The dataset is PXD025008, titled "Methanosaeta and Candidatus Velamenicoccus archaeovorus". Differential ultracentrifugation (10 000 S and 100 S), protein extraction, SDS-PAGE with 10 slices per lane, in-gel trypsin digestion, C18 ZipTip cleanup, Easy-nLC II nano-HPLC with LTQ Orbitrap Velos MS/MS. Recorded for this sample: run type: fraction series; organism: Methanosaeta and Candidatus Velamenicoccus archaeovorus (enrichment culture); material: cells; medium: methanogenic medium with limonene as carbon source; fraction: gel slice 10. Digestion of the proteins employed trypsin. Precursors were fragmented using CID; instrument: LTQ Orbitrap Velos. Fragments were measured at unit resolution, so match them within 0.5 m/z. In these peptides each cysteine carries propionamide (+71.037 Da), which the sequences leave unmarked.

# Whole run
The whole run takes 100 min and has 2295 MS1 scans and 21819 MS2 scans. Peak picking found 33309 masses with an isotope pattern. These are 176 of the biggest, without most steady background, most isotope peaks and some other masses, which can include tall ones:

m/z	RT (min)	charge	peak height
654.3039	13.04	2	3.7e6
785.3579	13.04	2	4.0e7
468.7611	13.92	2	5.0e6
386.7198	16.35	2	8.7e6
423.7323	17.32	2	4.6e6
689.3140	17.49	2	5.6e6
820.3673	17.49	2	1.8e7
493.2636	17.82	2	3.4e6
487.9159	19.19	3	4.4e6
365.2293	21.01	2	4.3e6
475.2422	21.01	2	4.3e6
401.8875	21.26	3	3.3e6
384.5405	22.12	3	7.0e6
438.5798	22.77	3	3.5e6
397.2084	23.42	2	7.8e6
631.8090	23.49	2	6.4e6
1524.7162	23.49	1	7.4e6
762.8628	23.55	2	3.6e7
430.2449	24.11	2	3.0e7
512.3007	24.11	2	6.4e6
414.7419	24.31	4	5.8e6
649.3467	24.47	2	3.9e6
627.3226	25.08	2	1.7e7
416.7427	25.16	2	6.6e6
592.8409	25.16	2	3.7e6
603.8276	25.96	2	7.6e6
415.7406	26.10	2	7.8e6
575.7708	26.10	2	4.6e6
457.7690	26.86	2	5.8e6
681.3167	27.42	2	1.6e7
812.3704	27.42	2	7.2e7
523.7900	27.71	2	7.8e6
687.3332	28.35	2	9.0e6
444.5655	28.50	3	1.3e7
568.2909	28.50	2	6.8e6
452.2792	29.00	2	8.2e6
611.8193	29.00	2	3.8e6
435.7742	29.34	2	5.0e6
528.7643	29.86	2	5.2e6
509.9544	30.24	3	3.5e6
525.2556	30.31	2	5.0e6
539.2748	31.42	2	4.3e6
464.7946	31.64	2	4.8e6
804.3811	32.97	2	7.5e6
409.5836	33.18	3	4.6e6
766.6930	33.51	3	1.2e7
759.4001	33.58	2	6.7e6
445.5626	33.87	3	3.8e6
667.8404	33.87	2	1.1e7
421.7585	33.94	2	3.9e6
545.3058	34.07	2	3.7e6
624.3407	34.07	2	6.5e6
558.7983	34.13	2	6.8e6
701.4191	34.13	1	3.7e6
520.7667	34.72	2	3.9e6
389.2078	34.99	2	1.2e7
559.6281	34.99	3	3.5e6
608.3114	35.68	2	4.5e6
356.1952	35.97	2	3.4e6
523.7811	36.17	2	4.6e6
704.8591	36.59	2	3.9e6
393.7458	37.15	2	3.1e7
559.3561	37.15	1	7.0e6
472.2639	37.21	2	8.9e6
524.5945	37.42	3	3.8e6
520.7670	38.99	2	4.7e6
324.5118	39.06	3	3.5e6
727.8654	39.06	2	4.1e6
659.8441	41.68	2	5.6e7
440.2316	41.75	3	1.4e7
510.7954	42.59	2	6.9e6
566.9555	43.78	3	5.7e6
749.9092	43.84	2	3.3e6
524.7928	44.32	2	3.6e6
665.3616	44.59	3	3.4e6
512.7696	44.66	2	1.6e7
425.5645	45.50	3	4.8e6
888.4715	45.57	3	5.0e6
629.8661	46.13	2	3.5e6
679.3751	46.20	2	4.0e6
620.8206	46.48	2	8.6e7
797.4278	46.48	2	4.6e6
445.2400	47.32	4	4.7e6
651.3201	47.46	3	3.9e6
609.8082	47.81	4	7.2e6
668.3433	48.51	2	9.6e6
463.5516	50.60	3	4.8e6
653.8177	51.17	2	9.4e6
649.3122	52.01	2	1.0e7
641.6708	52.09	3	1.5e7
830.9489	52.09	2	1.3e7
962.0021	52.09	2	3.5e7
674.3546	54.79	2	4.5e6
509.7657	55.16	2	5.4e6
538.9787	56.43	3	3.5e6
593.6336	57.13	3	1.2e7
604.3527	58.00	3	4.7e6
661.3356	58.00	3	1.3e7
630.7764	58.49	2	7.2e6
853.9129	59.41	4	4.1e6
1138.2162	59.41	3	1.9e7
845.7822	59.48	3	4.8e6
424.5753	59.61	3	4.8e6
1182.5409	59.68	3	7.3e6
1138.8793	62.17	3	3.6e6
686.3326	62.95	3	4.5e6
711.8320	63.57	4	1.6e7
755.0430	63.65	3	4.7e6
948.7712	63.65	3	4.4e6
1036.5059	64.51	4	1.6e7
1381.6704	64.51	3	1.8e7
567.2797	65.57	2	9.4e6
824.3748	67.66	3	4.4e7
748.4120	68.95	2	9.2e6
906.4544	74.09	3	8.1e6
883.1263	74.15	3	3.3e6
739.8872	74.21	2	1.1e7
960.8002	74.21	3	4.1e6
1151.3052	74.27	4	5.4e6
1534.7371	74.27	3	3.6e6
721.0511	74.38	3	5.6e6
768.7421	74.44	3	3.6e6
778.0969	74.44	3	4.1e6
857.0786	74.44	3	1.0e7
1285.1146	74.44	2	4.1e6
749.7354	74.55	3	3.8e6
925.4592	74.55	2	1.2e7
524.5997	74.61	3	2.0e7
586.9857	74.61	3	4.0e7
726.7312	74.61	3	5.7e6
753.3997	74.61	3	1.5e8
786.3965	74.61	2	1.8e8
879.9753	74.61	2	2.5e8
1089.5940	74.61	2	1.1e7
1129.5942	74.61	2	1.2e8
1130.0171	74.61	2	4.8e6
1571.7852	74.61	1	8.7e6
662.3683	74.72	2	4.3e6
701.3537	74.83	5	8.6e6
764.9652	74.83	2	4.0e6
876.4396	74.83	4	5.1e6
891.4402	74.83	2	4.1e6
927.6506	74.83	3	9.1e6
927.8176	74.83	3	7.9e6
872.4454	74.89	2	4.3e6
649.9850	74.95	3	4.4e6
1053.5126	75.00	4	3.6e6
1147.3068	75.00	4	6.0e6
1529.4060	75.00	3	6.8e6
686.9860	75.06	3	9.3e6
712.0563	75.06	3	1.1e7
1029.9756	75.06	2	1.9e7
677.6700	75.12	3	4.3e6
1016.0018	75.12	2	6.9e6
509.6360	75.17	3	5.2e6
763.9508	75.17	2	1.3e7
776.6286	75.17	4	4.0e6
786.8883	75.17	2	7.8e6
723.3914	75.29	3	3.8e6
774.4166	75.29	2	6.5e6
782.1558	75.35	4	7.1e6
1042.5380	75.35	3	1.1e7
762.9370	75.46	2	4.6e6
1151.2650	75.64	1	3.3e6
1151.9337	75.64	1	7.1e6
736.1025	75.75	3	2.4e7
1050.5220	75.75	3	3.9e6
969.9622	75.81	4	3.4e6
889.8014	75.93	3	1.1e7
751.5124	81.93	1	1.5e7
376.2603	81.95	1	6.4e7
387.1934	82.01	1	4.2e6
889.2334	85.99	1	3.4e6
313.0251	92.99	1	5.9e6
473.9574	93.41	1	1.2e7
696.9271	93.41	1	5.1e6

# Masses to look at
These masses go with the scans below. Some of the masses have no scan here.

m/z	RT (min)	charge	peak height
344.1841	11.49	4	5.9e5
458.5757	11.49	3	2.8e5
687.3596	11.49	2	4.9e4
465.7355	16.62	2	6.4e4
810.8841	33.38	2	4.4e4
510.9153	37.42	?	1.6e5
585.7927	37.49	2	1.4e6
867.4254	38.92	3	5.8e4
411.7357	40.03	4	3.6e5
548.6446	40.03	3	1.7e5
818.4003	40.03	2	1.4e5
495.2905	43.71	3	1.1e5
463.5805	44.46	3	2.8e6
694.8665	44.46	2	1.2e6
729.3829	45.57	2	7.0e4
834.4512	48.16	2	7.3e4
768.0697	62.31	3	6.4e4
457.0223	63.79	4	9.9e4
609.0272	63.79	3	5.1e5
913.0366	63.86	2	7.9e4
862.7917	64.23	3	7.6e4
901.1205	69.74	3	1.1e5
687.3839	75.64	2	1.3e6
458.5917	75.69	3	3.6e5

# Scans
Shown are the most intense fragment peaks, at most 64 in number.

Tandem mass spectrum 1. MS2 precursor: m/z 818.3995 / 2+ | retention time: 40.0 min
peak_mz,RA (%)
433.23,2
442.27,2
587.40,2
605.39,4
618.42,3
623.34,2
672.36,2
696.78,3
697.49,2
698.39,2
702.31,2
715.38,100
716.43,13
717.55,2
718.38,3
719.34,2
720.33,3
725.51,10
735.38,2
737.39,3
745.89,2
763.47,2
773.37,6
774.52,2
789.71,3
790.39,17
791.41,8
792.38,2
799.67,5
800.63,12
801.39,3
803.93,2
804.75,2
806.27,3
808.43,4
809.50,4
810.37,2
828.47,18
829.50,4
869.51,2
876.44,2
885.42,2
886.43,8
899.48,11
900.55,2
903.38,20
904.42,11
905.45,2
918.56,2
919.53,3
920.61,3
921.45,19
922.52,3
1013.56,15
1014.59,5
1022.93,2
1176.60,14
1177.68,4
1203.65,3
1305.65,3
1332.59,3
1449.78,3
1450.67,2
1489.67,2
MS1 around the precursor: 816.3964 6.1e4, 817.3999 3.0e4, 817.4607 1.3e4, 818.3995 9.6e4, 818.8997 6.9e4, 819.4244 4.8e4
Explained peaks: nothing assigned
Top candidate: unassigned

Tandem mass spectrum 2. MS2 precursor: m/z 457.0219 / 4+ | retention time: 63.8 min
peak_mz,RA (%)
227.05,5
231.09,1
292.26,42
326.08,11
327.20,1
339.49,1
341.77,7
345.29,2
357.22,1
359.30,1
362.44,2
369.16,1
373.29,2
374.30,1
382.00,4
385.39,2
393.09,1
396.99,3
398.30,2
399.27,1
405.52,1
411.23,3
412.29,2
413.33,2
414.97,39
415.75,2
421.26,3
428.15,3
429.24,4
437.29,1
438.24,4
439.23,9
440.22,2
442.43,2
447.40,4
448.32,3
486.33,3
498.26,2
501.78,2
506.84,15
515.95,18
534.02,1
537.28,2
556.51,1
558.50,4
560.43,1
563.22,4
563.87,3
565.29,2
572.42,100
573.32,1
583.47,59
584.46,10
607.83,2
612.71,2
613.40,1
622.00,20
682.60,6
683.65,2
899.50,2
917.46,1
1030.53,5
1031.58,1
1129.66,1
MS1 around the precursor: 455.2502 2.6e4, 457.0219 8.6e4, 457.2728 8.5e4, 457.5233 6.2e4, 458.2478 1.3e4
Explained peaks: 373.29 y3, 486.33 y4, 583.47 y5, 292.26 y5(2+), 682.60 y6, 341.77 y6(2+), 398.30 y7(2+), 1030.53 b9, 515.95 b9(2+), 572.42 b10(2+), 622.00 b11(2+), 506.84 b9-H2O(2+), 584.46 y5 iso1, 683.65 y6 iso1, 1031.58 b9 iso1
Top candidate: SEKNEEISIIVPIIIK [0.99]

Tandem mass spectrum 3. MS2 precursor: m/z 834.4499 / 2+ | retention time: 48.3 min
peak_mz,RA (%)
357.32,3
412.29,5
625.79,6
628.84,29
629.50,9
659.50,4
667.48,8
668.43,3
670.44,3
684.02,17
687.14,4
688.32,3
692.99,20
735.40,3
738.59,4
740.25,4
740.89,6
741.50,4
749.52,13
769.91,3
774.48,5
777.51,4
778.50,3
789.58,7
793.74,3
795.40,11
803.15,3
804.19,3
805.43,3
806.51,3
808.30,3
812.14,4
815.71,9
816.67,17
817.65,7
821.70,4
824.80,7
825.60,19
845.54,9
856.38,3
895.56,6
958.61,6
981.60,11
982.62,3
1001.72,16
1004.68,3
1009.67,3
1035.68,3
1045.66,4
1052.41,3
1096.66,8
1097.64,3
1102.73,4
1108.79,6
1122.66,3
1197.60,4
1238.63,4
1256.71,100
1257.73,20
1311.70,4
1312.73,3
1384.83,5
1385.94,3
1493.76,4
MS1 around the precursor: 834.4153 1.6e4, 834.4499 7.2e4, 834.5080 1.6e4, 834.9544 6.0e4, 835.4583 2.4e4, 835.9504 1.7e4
Explained peaks: 659.50 y5, 774.48 y6, 845.54 y7, 958.61 y8, 1045.66 y9, 1102.73 y10, 1256.71 y12, 628.84 y12(2+), 1384.83 y13, 692.99 y13(2+), 749.52 y14(2+), 412.29 b4, 1009.67 b11, 1493.76 b15, 1238.63 y12-H2O, 684.02 y13-H2O(2+), 805.43 b9-H2O, 806.51 b9-NH3, 795.40 a9, 981.60 a11, 825.60 prec-H2O(2+), 1257.73 y12 iso1, 1385.94 y13 iso1
Top candidate: AVIQPGGSIADEEIIR [0.99]

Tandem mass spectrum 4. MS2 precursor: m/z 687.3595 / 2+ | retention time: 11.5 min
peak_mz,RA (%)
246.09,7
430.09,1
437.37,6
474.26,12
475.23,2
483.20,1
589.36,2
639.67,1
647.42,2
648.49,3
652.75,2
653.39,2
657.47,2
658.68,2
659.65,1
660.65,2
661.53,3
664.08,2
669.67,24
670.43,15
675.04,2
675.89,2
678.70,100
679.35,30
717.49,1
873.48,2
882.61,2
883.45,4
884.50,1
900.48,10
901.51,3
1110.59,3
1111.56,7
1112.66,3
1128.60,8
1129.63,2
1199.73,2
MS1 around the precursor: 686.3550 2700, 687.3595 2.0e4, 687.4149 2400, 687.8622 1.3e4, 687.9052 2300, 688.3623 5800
Explained peaks: 246.09 y2, 474.26 y4, 589.36 y5, 873.48 y7, 437.37 y7(2+), 657.47 b6, 900.48 b8, 1128.60 b10, 483.20 b5-H2O, 883.45 b8-NH3, 1110.59 b10-H2O, 1111.56 b10-NH3, 678.70 prec-H2O(2+), 475.23 y4 iso1, 884.50 b8-NH3 iso1, 901.51 b8 iso1, 1112.66 b10-NH3 iso1, 1129.63 b10 iso1
Top candidate: QLGSDRKDVEAR [0.99]

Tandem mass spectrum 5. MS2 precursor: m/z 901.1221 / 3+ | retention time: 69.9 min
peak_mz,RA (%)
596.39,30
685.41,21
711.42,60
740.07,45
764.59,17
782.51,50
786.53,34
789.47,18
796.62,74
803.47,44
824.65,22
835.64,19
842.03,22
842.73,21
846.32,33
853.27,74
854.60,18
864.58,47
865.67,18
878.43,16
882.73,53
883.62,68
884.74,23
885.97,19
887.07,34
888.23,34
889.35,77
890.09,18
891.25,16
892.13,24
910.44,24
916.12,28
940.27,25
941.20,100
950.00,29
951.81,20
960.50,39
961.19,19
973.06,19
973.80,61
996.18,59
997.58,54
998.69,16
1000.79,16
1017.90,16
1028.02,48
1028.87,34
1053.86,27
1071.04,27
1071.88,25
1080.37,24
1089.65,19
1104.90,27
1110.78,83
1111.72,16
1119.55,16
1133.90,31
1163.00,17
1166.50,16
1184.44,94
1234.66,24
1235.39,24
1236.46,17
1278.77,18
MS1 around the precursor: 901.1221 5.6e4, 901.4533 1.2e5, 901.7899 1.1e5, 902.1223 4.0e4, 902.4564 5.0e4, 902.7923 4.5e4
Explained peaks: 596.39 y6, 711.42 y7, 782.51 y8, 910.44 y10, 997.58 y11, 842.73 y17(2+), 950.00 y19(2+), 803.47 b7, 1089.65 b10, 740.07 b13(2+), 796.62 b14(2+), 853.27 b15(2+), 960.50 b18(2+), 996.18 b19(2+), 1053.86 b20(2+), 1110.78 b22(2+), 1184.44 b23(2+), 1234.66 b24(2+), 916.12 b17-H2O(2+), 998.69 y11 iso1
Top candidate: LVYAENISQANQFILSGAADGGFTSK [0.90]

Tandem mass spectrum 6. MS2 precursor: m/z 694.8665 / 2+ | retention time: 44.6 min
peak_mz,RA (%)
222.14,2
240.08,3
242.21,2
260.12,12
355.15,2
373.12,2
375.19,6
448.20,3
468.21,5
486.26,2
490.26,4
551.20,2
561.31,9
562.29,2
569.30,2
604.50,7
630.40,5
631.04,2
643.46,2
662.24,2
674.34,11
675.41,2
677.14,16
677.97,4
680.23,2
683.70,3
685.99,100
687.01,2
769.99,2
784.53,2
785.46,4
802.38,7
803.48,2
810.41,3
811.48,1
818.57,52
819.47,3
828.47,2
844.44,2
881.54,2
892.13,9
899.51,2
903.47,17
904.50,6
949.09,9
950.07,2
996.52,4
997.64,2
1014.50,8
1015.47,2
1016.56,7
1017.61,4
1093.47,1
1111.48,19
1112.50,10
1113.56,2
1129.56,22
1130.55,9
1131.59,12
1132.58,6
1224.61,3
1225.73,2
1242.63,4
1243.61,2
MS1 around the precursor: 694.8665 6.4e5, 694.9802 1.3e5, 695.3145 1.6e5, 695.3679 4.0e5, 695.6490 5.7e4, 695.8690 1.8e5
Explained peaks: 260.12 y2, 375.19 y3, 490.26 y4, 561.31 y5, 674.34 y6, 802.38 y7, 903.47 y8, 1016.56 y9, 1131.59 y10, 630.40 y11(2+), 373.12 b3, 486.26 b4, 828.47 b7, 899.51 b8, 1014.50 b9, 1129.56 b10, 242.21 y2-H2O, 785.46 y7-NH3, 240.08 b2-H2O, 355.15 b3-H2O, 468.21 b4-H2O, 569.30 b5-H2O, 810.41 b7-H2O, 881.54 b8-H2O, 996.52 b9-H2O, 1111.48 b10-H2O, 1224.61 b11-H2O, 685.99 prec-H2O(2+), 562.29 y5 iso1, 675.41 y6 iso1, 803.48 y7 iso1, 904.50 y8 iso1, 997.64 b9-H2O iso1, 1015.47 b9 iso1, 1017.61 y9 iso1, 1130.55 b10 iso1, 1132.58 y10 iso1
Top candidate: EKDLTQLADDIK [0.99]

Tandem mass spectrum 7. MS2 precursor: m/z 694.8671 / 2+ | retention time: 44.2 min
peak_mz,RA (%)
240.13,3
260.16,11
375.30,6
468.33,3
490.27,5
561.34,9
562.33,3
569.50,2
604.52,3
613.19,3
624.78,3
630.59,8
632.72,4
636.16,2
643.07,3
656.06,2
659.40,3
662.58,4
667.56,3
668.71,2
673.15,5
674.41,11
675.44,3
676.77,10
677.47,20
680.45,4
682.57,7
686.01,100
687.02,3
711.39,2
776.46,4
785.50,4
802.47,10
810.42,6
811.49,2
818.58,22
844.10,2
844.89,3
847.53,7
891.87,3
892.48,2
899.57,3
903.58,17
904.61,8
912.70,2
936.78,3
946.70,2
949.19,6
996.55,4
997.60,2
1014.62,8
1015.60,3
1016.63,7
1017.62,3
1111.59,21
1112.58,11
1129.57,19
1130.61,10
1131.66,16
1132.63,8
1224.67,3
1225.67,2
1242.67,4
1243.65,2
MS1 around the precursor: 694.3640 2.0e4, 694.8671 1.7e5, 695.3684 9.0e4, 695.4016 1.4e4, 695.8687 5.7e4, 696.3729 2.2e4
The same precursor as scan 6 and at about the same time. Recurring here: that scan's y4, y5, y6, y7, y8, y9, y10 and y11(2+).
Explained peaks: 260.16 y2, 375.30 y3, 490.27 y4, 561.34 y5, 674.41 y6, 802.47 y7, 903.58 y8, 1016.63 y9, 1131.66 y10, 630.59 y11(2+), 899.57 b8, 1014.62 b9, 1129.57 b10, 785.50 y7-NH3, 240.13 b2-H2O, 468.33 b4-H2O, 810.42 b7-H2O, 996.55 b9-H2O, 1111.59 b10-H2O, 1224.67 b11-H2O, 686.01 prec-H2O(2+), 562.33 y5 iso1, 675.44 y6 iso1, 904.61 y8 iso1, 1015.60 b9 iso1, 1017.62 y9 iso1, 1130.61 b10 iso1, 1132.63 y10 iso1
Top candidate: EKDLTQLADDIK [0.99]

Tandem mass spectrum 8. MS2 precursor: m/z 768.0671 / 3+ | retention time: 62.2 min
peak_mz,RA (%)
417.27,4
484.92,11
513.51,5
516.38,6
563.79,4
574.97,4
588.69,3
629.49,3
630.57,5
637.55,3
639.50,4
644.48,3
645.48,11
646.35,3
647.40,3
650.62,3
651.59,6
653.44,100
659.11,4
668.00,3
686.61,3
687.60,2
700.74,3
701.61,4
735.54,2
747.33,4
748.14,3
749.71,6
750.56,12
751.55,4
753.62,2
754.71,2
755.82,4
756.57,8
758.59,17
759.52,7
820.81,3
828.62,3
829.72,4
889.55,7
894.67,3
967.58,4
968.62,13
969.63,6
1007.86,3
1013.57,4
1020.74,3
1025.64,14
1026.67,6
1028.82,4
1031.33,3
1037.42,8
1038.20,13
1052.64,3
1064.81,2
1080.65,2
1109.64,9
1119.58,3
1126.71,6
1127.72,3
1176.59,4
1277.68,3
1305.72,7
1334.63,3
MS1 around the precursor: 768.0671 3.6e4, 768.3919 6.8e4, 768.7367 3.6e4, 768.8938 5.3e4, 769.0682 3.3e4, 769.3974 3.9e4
Explained peaks: 516.38 y4, 758.59 y6, 968.62 y8, 484.92 y8(2+), 1025.64 y9, 1126.71 y10, 653.44 y18(3+), 1013.57 b10, 1176.59 b11, 1277.68 b12, 639.50 b12(2+), 1334.63 b13, 668.00 b13(2+), 1109.64 y10-NH3, 645.48 y5 or y11(2+), 759.52 y6 iso1, 969.63 y8 iso1, 1026.67 y9 iso1, 1127.72 y10 iso1
Top candidate: VEN(deam)GKVVDGNYTGPILEEVIR [0.75] or VENGKVVDGN(deam)YTGPILEEVIR [0.10]
Same sequence; the site is what is uncertain.

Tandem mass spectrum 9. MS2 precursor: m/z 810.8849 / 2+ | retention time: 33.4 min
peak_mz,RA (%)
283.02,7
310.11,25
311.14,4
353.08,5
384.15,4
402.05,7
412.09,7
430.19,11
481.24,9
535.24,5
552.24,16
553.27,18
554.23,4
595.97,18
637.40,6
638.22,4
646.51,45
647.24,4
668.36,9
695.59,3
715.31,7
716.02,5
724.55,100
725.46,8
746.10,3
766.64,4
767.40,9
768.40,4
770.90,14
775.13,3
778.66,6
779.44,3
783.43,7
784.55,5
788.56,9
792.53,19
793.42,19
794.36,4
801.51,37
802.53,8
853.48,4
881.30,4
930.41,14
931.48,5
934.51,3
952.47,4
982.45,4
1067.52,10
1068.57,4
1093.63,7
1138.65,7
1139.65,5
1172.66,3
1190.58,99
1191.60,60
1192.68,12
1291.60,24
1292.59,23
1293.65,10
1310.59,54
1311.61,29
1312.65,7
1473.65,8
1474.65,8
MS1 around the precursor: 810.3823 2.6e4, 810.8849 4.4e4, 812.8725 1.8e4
Explained peaks: 310.11 y2, 553.27 y4, 668.36 y5, 767.40 y6, 930.41 y7, 1093.63 y8, 1190.58 y9, 595.97 y9(2+), 1291.60 y10, 646.51 y10(2+), 724.55 y12(2+), 430.19 b5, 853.48 b8, 952.47 b9, 1067.52 b10, 1310.59 b12, 1473.65 b13, 535.24 y4-H2O, 1172.66 y9-H2O, 715.31 y12-H2O(2+), 412.09 b5-H2O, 934.51 b9-H2O, 801.51 prec-H2O(2+), 554.23 y4 iso1, 768.40 y6 iso1, 931.48 y7 iso1, 1068.57 b10 iso1, 1191.60 y9 iso1, 1311.61 b12 iso1, 1474.65 b13 iso1
Top candidate: GDGVTPYYVDKDYK isolated at M+1 [0.99]

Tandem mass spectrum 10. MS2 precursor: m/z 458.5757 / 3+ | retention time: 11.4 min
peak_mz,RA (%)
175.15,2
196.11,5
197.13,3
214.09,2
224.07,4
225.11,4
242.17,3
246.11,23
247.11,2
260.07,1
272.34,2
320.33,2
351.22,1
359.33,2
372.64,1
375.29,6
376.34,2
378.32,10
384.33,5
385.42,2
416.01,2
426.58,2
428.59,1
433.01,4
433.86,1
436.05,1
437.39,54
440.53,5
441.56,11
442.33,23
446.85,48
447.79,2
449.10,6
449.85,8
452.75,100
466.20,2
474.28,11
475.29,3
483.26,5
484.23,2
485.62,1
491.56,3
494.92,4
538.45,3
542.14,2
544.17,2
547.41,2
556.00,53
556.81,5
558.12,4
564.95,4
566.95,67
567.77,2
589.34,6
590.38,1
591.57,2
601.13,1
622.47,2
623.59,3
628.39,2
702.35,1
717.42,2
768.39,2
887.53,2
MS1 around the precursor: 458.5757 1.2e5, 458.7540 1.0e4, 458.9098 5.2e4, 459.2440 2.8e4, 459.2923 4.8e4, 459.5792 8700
The same neutral mass as scan 4, at another charge and at about the same time. Shared peaks include scan 4's y2, y4, y5 and y7(2+).
Explained peaks: 246.11 y2, 375.29 y3, 474.28 y4, 589.34 y5, 437.39 y7(2+), 494.92 y8(2+), 538.45 y9(2+), 566.95 y10(2+), 378.32 y10(3+), 623.59 y11(2+), 242.17 b2, 564.95 b10(2+), 224.07 b2-H2O, 225.11 b2-NH3, 483.26 b5-H2O, 441.56 b8-H2O(2+), 556.00 b10-H2O(2+), 214.09 a2, 452.75 prec-H2O(3+), 376.34 y3 iso1, 475.29 y4 iso1, 590.38 y5 iso1
Top candidate: QLGSDRKDVEAR [0.99]

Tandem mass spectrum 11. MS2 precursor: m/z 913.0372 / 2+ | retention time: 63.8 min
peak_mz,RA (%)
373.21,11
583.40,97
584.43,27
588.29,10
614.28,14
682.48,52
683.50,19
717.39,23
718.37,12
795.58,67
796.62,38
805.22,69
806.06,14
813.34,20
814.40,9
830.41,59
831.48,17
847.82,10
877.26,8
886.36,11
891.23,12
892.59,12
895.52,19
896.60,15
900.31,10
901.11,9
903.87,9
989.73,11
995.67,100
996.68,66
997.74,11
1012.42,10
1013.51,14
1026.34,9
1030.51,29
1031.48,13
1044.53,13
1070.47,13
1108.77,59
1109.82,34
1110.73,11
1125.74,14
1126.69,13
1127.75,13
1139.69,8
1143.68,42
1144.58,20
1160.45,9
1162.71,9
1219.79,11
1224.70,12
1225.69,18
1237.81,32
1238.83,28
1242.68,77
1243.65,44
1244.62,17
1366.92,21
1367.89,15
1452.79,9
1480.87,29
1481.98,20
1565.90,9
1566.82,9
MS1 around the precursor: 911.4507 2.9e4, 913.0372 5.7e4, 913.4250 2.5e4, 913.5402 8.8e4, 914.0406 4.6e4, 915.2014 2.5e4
Same neutral mass as scan 2, at another charge and at about the same time. Shared peaks include scan 2's b9, y3, y5 and y6.
Explained peaks: 373.21 y3, 583.40 y5, 682.48 y6, 795.58 y7, 995.67 y9, 1108.77 y10, 1237.81 y11, 1366.92 y12, 1480.87 y13, 805.22 y14(2+), 588.29 b5, 717.39 b6, 830.41 b7, 1030.51 b9, 1143.68 b10, 1242.68 b11, 1452.79 b13, 1565.90 b14, 1219.79 y11-H2O, 813.34 b7-NH3, 900.31 b8-NH3, 1012.42 b9-H2O, 1013.51 b9-NH3, 1224.70 b11-H2O, 1225.69 b11-NH3, 584.43 y5 iso1, 683.50 y6 iso1, 718.37 b6 iso1, 796.62 y7 iso1, 814.40 b7-NH3 iso1, 831.48 b7 iso1, 996.68 y9 iso1, 1031.48 b9 iso1, 1109.82 y10 iso1, 1144.58 b10 iso1, 1238.83 y11 iso1, 1243.65 b11 iso1, 1367.89 y12 iso1, 1481.98 y13 iso1, 1566.82 b14 iso1
Top candidate: SEKNEEISIIVPIIIK [0.99]

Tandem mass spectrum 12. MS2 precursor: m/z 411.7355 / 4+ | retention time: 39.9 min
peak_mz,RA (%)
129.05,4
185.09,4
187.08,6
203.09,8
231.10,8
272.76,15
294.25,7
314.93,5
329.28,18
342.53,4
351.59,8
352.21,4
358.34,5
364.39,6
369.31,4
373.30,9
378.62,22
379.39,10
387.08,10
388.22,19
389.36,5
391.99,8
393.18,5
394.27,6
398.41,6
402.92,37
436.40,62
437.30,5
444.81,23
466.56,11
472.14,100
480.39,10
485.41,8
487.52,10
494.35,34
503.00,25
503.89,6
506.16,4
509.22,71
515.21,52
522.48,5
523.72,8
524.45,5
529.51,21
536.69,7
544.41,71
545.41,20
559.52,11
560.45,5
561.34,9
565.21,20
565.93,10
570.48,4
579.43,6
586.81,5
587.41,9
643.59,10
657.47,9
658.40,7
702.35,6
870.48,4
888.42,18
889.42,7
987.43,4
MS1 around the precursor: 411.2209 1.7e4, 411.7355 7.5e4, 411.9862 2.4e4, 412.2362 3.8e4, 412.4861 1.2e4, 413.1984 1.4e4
Explained peaks: 388.22 y3, 487.52 y4, 544.41 y5, 272.76 y5(2+), 657.47 y6, 329.28 y6(2+), 436.40 y8(2+), 529.51 y10(2+), 586.81 y11(2+), 643.59 y12(2+), 515.21 y14(3+), 231.10 b2, 587.41 b5, 294.25 b5(2+), 702.35 b6, 387.08 b7(2+), 888.42 b8, 444.81 b8(2+), 987.43 b9, 494.35 b9(2+), 579.43 b11(2+), 870.48 b8-H2O, 485.41 b9-H2O(2+), 203.09 a2, 389.36 y3 iso1, 545.41 y5 iso1, 889.42 b8 iso1
Top candidate: TEKLDDADVIGVIKK [0.99]

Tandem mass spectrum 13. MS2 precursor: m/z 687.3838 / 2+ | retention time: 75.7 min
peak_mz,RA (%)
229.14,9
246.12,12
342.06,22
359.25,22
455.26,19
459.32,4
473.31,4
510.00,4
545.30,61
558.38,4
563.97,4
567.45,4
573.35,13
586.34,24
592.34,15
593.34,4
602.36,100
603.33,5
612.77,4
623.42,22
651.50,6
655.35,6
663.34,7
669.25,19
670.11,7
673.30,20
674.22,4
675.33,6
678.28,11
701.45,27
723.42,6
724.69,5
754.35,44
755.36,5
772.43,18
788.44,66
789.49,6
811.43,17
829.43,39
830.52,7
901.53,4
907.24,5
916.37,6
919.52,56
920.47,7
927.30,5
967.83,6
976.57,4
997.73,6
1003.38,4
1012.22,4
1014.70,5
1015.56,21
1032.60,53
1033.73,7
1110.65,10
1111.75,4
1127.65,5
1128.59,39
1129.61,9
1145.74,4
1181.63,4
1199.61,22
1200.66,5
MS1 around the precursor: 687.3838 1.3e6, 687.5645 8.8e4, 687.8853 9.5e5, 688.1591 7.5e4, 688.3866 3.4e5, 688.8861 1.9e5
Explained peaks: 246.12 y2, 359.25 y3, 545.30 y4, 602.36 y5, 701.45 y6, 788.44 y7, 919.52 y8, 1032.60 y9, 1145.74 y10, 573.35 y10(2+), 229.14 b2, 342.06 b3, 455.26 b4, 586.34 b5, 673.30 b6, 772.43 b7, 829.43 b8, 1015.56 b9, 1128.59 b10, 1199.61 b11, 901.53 y8-H2O, 1127.65 y10-H2O, 655.35 b6-H2O, 754.35 b7-H2O, 811.43 b8-H2O, 1110.65 b10-H2O, 1181.63 b11-H2O, 558.38 a5, 678.28 prec-H2O(2+), 603.33 y5 iso1, 674.22 b6 iso1, 755.36 b7-H2O iso1, 789.49 y7 iso1, 830.52 b8 iso1, 920.47 y8 iso1, 1033.73 y9 iso1, 1111.75 b10-H2O iso1, 1129.61 b10 iso1, 1200.66 b11 iso1
Top candidate: DLILMSVGWLAR [0.99]

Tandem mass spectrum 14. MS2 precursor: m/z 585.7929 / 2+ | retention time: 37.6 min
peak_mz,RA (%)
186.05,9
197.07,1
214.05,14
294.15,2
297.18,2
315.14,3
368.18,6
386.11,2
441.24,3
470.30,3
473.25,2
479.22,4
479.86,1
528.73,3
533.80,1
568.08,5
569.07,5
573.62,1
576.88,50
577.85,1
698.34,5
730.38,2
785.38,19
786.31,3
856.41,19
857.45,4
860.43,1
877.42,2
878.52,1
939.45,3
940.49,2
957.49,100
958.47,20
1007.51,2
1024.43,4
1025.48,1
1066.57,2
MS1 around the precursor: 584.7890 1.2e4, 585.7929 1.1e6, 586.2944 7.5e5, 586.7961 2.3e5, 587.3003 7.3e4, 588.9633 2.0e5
Explained peaks: 294.15 y2, 441.24 y3, 698.34 y5, 785.38 y6, 856.41 y7, 957.49 y8, 479.22 y8(2+), 528.73 y9(2+), 214.05 b2, 315.14 b3, 473.25 b5, 730.38 b7, 877.42 b8, 1024.43 b9, 939.45 y8-H2O, 470.30 y8-H2O(2+), 197.07 b2-NH3, 297.18 b3-H2O, 368.18 b4-H2O, 186.05 a2, 576.88 prec-H2O(2+), 786.31 y6 iso1, 857.45 y7 iso1, 878.52 b8 iso1, 958.47 y8 iso1, 1025.48 b9 iso1
Top candidate: NVTASEQFFK [0.99]

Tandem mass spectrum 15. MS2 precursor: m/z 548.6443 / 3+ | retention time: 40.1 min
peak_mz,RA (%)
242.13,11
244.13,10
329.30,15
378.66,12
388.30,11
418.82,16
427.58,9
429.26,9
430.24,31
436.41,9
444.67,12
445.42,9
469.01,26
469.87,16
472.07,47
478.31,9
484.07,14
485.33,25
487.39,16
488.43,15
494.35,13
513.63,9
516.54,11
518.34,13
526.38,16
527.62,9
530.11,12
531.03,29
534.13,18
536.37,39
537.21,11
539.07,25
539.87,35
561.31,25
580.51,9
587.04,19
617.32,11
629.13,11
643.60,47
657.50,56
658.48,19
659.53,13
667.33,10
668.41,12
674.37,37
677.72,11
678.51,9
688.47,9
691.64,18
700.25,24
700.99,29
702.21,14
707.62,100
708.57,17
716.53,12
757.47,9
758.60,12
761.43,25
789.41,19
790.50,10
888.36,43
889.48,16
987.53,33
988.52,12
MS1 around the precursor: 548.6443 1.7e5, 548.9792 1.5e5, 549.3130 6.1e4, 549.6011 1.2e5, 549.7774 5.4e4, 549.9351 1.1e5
The same neutral mass as scan 12, in a different charge state and at about the same time. Shared peaks include that scan's b9, b9(2+), y3, y4, y6, y8(2+), y11(2+) and y12(2+).
Explained peaks: 388.30 y3, 487.39 y4, 657.50 y6, 436.41 y8(2+), 587.04 y11(2+), 643.60 y12(2+), 707.62 y13(2+), 888.36 b8, 444.67 b8(2+), 987.53 b9, 494.35 b9(2+), 629.13 b12(2+), 526.38 y5-H2O, 658.48 y6 iso1, 889.48 b8 iso1, 988.52 b9 iso1
Top candidate: TEKLDDADVIGVIKK [0.99]

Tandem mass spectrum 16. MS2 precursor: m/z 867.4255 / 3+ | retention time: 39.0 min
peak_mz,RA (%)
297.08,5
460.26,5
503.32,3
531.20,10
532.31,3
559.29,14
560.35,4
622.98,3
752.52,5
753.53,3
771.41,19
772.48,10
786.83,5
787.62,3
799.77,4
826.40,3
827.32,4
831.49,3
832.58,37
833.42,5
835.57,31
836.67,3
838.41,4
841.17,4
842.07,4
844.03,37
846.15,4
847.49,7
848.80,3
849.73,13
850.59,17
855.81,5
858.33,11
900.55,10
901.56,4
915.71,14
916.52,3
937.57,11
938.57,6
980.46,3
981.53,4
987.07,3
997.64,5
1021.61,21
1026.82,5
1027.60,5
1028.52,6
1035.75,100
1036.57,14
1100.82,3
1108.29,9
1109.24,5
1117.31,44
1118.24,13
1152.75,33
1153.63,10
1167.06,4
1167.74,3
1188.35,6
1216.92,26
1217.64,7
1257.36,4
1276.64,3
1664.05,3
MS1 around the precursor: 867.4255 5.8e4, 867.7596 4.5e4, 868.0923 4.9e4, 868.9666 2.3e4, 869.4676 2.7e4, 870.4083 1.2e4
Explained peaks: 559.29 y4, 771.41 y6, 900.55 y7, 1028.52 y8, 832.58 y14(2+), 987.07 y17(2+), 1035.75 y18(2+), 1117.31 y19(2+), 1152.75 y20(2+), 1188.35 y21(2+), 1216.92 y22(2+), 844.03 y23(3+), 297.08 b4, 531.20 b6, 937.57 b10, 622.98 b13(2+), 915.71 b18(2+), 1021.61 b20(2+), 842.07 b17-H2O(2+), 503.32 a6, 1108.29 y19-H2O(2+) or b21(2+), 532.31 b6 iso1, 560.35 y4 iso1, 772.48 y6 iso1, 901.56 y7 iso1, 938.57 b10 iso1
Top candidate: APGAAYPTAHPPLAEQQEPDCPIR [0.99]

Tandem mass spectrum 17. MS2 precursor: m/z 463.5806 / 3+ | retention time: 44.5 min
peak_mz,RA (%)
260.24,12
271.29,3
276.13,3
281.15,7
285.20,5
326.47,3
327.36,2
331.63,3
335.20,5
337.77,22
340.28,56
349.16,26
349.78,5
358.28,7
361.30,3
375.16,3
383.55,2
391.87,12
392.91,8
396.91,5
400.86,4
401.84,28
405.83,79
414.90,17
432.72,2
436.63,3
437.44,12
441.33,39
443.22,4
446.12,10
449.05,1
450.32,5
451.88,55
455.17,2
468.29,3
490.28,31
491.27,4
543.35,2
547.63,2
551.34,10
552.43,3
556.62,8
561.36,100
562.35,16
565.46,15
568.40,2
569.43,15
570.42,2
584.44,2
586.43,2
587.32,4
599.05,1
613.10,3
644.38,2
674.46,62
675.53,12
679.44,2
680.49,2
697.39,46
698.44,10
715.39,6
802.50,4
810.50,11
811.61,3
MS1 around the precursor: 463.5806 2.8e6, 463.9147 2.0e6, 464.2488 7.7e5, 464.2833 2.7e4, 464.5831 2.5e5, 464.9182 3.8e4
Same neutral mass as scan 7, in a different charge state and at about the same time. Recurring here: that scan's y2, y3, y4, y5, y6 and y7.
Explained peaks: 260.24 y2, 375.16 y3, 490.28 y4, 561.36 y5, 674.46 y6, 337.77 y6(2+), 802.50 y7, 401.84 y7(2+), 587.32 b5, 715.39 b6, 414.90 b7(2+), 450.32 b8(2+), 565.46 b10(2+), 468.29 b4-H2O, 569.43 b5-H2O, 349.16 b6-H2O(2+), 810.50 b7-H2O, 405.83 b7-H2O(2+), 441.33 b8-H2O(2+), 491.27 y4 iso1, 562.35 y5 iso1, 570.42 b5-H2O iso1, 675.53 y6 iso1, 811.61 b7-H2O iso1
Top candidate: EKDLTQLADDIK [0.99]

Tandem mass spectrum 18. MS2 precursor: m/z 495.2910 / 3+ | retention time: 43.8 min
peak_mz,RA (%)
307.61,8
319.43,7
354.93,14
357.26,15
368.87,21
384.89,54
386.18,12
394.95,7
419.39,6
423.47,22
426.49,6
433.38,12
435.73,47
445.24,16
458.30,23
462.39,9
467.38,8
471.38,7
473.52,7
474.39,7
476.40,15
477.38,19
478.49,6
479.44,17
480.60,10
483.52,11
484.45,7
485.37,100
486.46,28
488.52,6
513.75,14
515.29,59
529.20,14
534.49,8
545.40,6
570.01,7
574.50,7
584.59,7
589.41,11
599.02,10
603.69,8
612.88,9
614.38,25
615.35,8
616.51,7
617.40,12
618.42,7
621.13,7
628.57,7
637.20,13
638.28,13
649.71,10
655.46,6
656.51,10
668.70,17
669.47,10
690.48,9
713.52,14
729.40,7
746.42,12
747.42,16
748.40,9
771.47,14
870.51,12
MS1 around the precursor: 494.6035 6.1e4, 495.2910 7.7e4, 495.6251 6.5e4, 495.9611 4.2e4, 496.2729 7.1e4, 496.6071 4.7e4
Explained peaks: 458.30 y4, 515.29 y5, 614.38 y6, 713.52 y7, 357.26 y7(2+), 771.47 b7, 386.18 b7(2+), 870.51 b8, 435.73 b8(2+), 485.37 b9(2+), 513.75 b10(2+), 599.02 b12(2+), 655.46 b13(2+), 476.40 b9-H2O(2+), 615.35 y6 iso1
Top candidate: VRDGETIVVGGLIR [0.99]

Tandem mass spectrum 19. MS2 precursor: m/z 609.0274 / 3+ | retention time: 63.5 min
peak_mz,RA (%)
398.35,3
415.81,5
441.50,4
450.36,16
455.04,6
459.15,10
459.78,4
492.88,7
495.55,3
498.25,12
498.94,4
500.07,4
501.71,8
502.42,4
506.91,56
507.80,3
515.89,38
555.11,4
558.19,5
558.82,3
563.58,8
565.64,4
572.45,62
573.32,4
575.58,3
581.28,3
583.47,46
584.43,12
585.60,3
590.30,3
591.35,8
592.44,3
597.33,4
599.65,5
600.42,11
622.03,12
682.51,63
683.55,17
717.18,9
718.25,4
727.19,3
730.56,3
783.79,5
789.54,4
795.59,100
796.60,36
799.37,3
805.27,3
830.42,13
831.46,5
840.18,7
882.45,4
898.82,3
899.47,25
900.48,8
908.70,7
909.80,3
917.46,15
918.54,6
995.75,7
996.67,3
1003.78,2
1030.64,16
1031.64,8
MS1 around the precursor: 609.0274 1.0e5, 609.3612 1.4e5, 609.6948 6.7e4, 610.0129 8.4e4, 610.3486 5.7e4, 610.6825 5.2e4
The same neutral mass as scan 11, at another charge and at about the same time. Shared peaks include scan 11's b7, b9, y5, y6, y7 and y9.
Explained peaks: 583.47 y5, 682.51 y6, 795.59 y7, 908.70 y8, 455.04 y8(2+), 995.75 y9, 498.25 y9(2+), 555.11 y10(2+), 830.42 b7, 917.46 b8, 1030.64 b9, 515.89 b9(2+), 572.45 b10(2+), 622.03 b11(2+), 899.47 b8-H2O, 450.36 b8-H2O(2+), 506.91 b9-H2O(2+), 563.58 b10-H2O(2+), 459.15 b8(2+) or b4, 584.43 y5 iso1, 683.55 y6 iso1, 796.60 y7 iso1, 831.46 b7 iso1, 900.48 b8-H2O iso1, 909.80 y8 iso1, 918.54 b8 iso1, 996.67 y9 iso1, 1031.64 b9 iso1
Top candidate: SEKNEEISIIVPIIIK [0.99]

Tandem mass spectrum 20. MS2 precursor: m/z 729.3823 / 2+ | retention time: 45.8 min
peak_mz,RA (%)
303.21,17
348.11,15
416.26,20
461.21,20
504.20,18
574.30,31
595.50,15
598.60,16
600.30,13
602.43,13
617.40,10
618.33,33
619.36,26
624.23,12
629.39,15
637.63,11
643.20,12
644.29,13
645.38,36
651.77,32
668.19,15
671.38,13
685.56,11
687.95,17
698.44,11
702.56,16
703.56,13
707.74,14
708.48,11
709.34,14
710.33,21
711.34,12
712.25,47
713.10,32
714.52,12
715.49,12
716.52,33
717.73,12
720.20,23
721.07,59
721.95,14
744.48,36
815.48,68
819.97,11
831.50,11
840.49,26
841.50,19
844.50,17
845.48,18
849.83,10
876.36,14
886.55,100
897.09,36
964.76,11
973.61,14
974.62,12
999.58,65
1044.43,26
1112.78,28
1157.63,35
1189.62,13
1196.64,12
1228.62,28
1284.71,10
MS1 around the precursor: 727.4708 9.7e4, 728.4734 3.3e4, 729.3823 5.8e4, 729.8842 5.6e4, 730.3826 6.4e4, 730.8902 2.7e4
Explained peaks: 504.20 y4, 618.33 y5, 844.50 y7, 973.61 y8, 651.77 y11(2+), 840.49 b8, 600.30 y5-H2O, 709.34 b7-H2O, 710.33 b7-NH3, 711.34 b7-NH3 iso1, 841.50 b8 iso1
Top candidate: GVISQELLNEEAR [0.90]

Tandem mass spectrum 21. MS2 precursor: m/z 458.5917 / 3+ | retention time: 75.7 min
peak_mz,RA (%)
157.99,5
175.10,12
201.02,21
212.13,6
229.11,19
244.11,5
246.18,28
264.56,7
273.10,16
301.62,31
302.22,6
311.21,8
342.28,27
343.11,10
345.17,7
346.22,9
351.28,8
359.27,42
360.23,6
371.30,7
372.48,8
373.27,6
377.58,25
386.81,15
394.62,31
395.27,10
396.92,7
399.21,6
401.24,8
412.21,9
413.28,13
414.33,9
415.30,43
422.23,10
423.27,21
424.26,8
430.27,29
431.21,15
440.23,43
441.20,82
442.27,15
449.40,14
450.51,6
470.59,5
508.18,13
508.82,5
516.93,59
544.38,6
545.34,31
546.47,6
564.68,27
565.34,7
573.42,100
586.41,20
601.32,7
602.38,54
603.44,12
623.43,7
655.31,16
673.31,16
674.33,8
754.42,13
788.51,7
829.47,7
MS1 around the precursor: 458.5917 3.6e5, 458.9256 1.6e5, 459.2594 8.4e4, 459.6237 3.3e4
Same neutral mass as scan 13, at another charge and at about the same time. The peaks in common include scan 13's b6, b8, y2, y3, y4, y5, y7 and y10(2+).
Explained peaks: 175.10 y1, 246.18 y2, 359.27 y3, 545.34 y4, 602.38 y5, 301.62 y5(2+), 351.28 y6(2+), 788.51 y7, 394.62 y7(2+), 516.93 y9(2+), 573.42 y10(2+), 229.11 b2, 586.41 b5, 673.31 b6, 386.81 b7(2+), 829.47 b8, 415.30 b8(2+), 754.42 b7-H2O, 342.28 b3 or y3-NH3, 360.23 y3 iso1, 546.47 y4 iso1, 603.44 y5 iso1, 674.33 b6 iso1
Top candidate: DLILMSVGWLAR [0.99]

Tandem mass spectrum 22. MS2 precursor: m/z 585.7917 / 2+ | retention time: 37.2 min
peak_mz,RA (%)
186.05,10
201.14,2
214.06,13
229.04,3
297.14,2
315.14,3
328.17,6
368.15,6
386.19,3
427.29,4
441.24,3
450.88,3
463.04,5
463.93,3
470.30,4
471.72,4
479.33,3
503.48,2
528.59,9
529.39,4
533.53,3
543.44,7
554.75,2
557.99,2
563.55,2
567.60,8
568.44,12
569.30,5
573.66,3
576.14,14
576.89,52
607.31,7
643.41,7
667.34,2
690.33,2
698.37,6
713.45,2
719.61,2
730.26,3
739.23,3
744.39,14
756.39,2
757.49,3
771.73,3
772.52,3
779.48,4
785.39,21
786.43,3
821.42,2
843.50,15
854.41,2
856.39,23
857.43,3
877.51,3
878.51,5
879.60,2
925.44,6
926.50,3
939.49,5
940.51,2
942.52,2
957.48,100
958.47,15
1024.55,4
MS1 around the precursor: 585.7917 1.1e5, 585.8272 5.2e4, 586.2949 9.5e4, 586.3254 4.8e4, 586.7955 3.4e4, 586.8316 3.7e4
Same precursor as scan 14 and at about the same time. Shared peaks include that scan's b8, b9, y3, y5, y6, y7, y8 and y9(2+).
Explained peaks: 441.24 y3, 569.30 y4, 698.37 y5, 785.39 y6, 856.39 y7, 957.48 y8, 528.59 y9(2+), 214.06 b2, 315.14 b3, 386.19 b4, 730.26 b7, 877.51 b8, 1024.55 b9, 939.49 y8-H2O, 297.14 b3-H2O, 368.15 b4-H2O, 186.05 a2, 576.89 prec-H2O(2+), 786.43 y6 iso1, 857.43 y7 iso1, 958.47 y8 iso1
Top candidate: NVTASEQFFK [0.99]

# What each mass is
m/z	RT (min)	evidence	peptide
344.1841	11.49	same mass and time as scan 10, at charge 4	QLGSDRKDVEAR
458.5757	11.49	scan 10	QLGSDRKDVEAR
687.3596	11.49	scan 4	QLGSDRKDVEAR
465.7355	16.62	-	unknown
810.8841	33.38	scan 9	GDGVTPYYVDKDYK isolated at M+1
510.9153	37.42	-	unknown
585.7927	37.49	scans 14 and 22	NVTASEQFFK
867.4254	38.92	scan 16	APGAAYPTAHPPLAEQQEPDCPIR
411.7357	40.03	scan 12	TEKLDDADVIGVIKK
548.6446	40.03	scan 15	TEKLDDADVIGVIKK
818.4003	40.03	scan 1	unknown
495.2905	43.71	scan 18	VRDGETIVVGGLIR
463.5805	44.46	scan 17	EKDLTQLADDIK
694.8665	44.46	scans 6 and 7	EKDLTQLADDIK
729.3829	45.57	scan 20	GVISQELLNEEAR
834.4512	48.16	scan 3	AVIQPGGSIADEEIIR
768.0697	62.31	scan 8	VEN(deam)GKVVDGNYTGPILEEVIR (site uncertain)
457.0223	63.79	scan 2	SEKNEEISIIVPIIIK
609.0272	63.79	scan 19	SEKNEEISIIVPIIIK
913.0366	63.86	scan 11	SEKNEEISIIVPIIIK
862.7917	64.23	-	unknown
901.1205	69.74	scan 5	LVYAENISQANQFILSGAADGGFTSK
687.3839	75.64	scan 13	DLILMSVGWLAR
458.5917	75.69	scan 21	DLILMSVGWLAR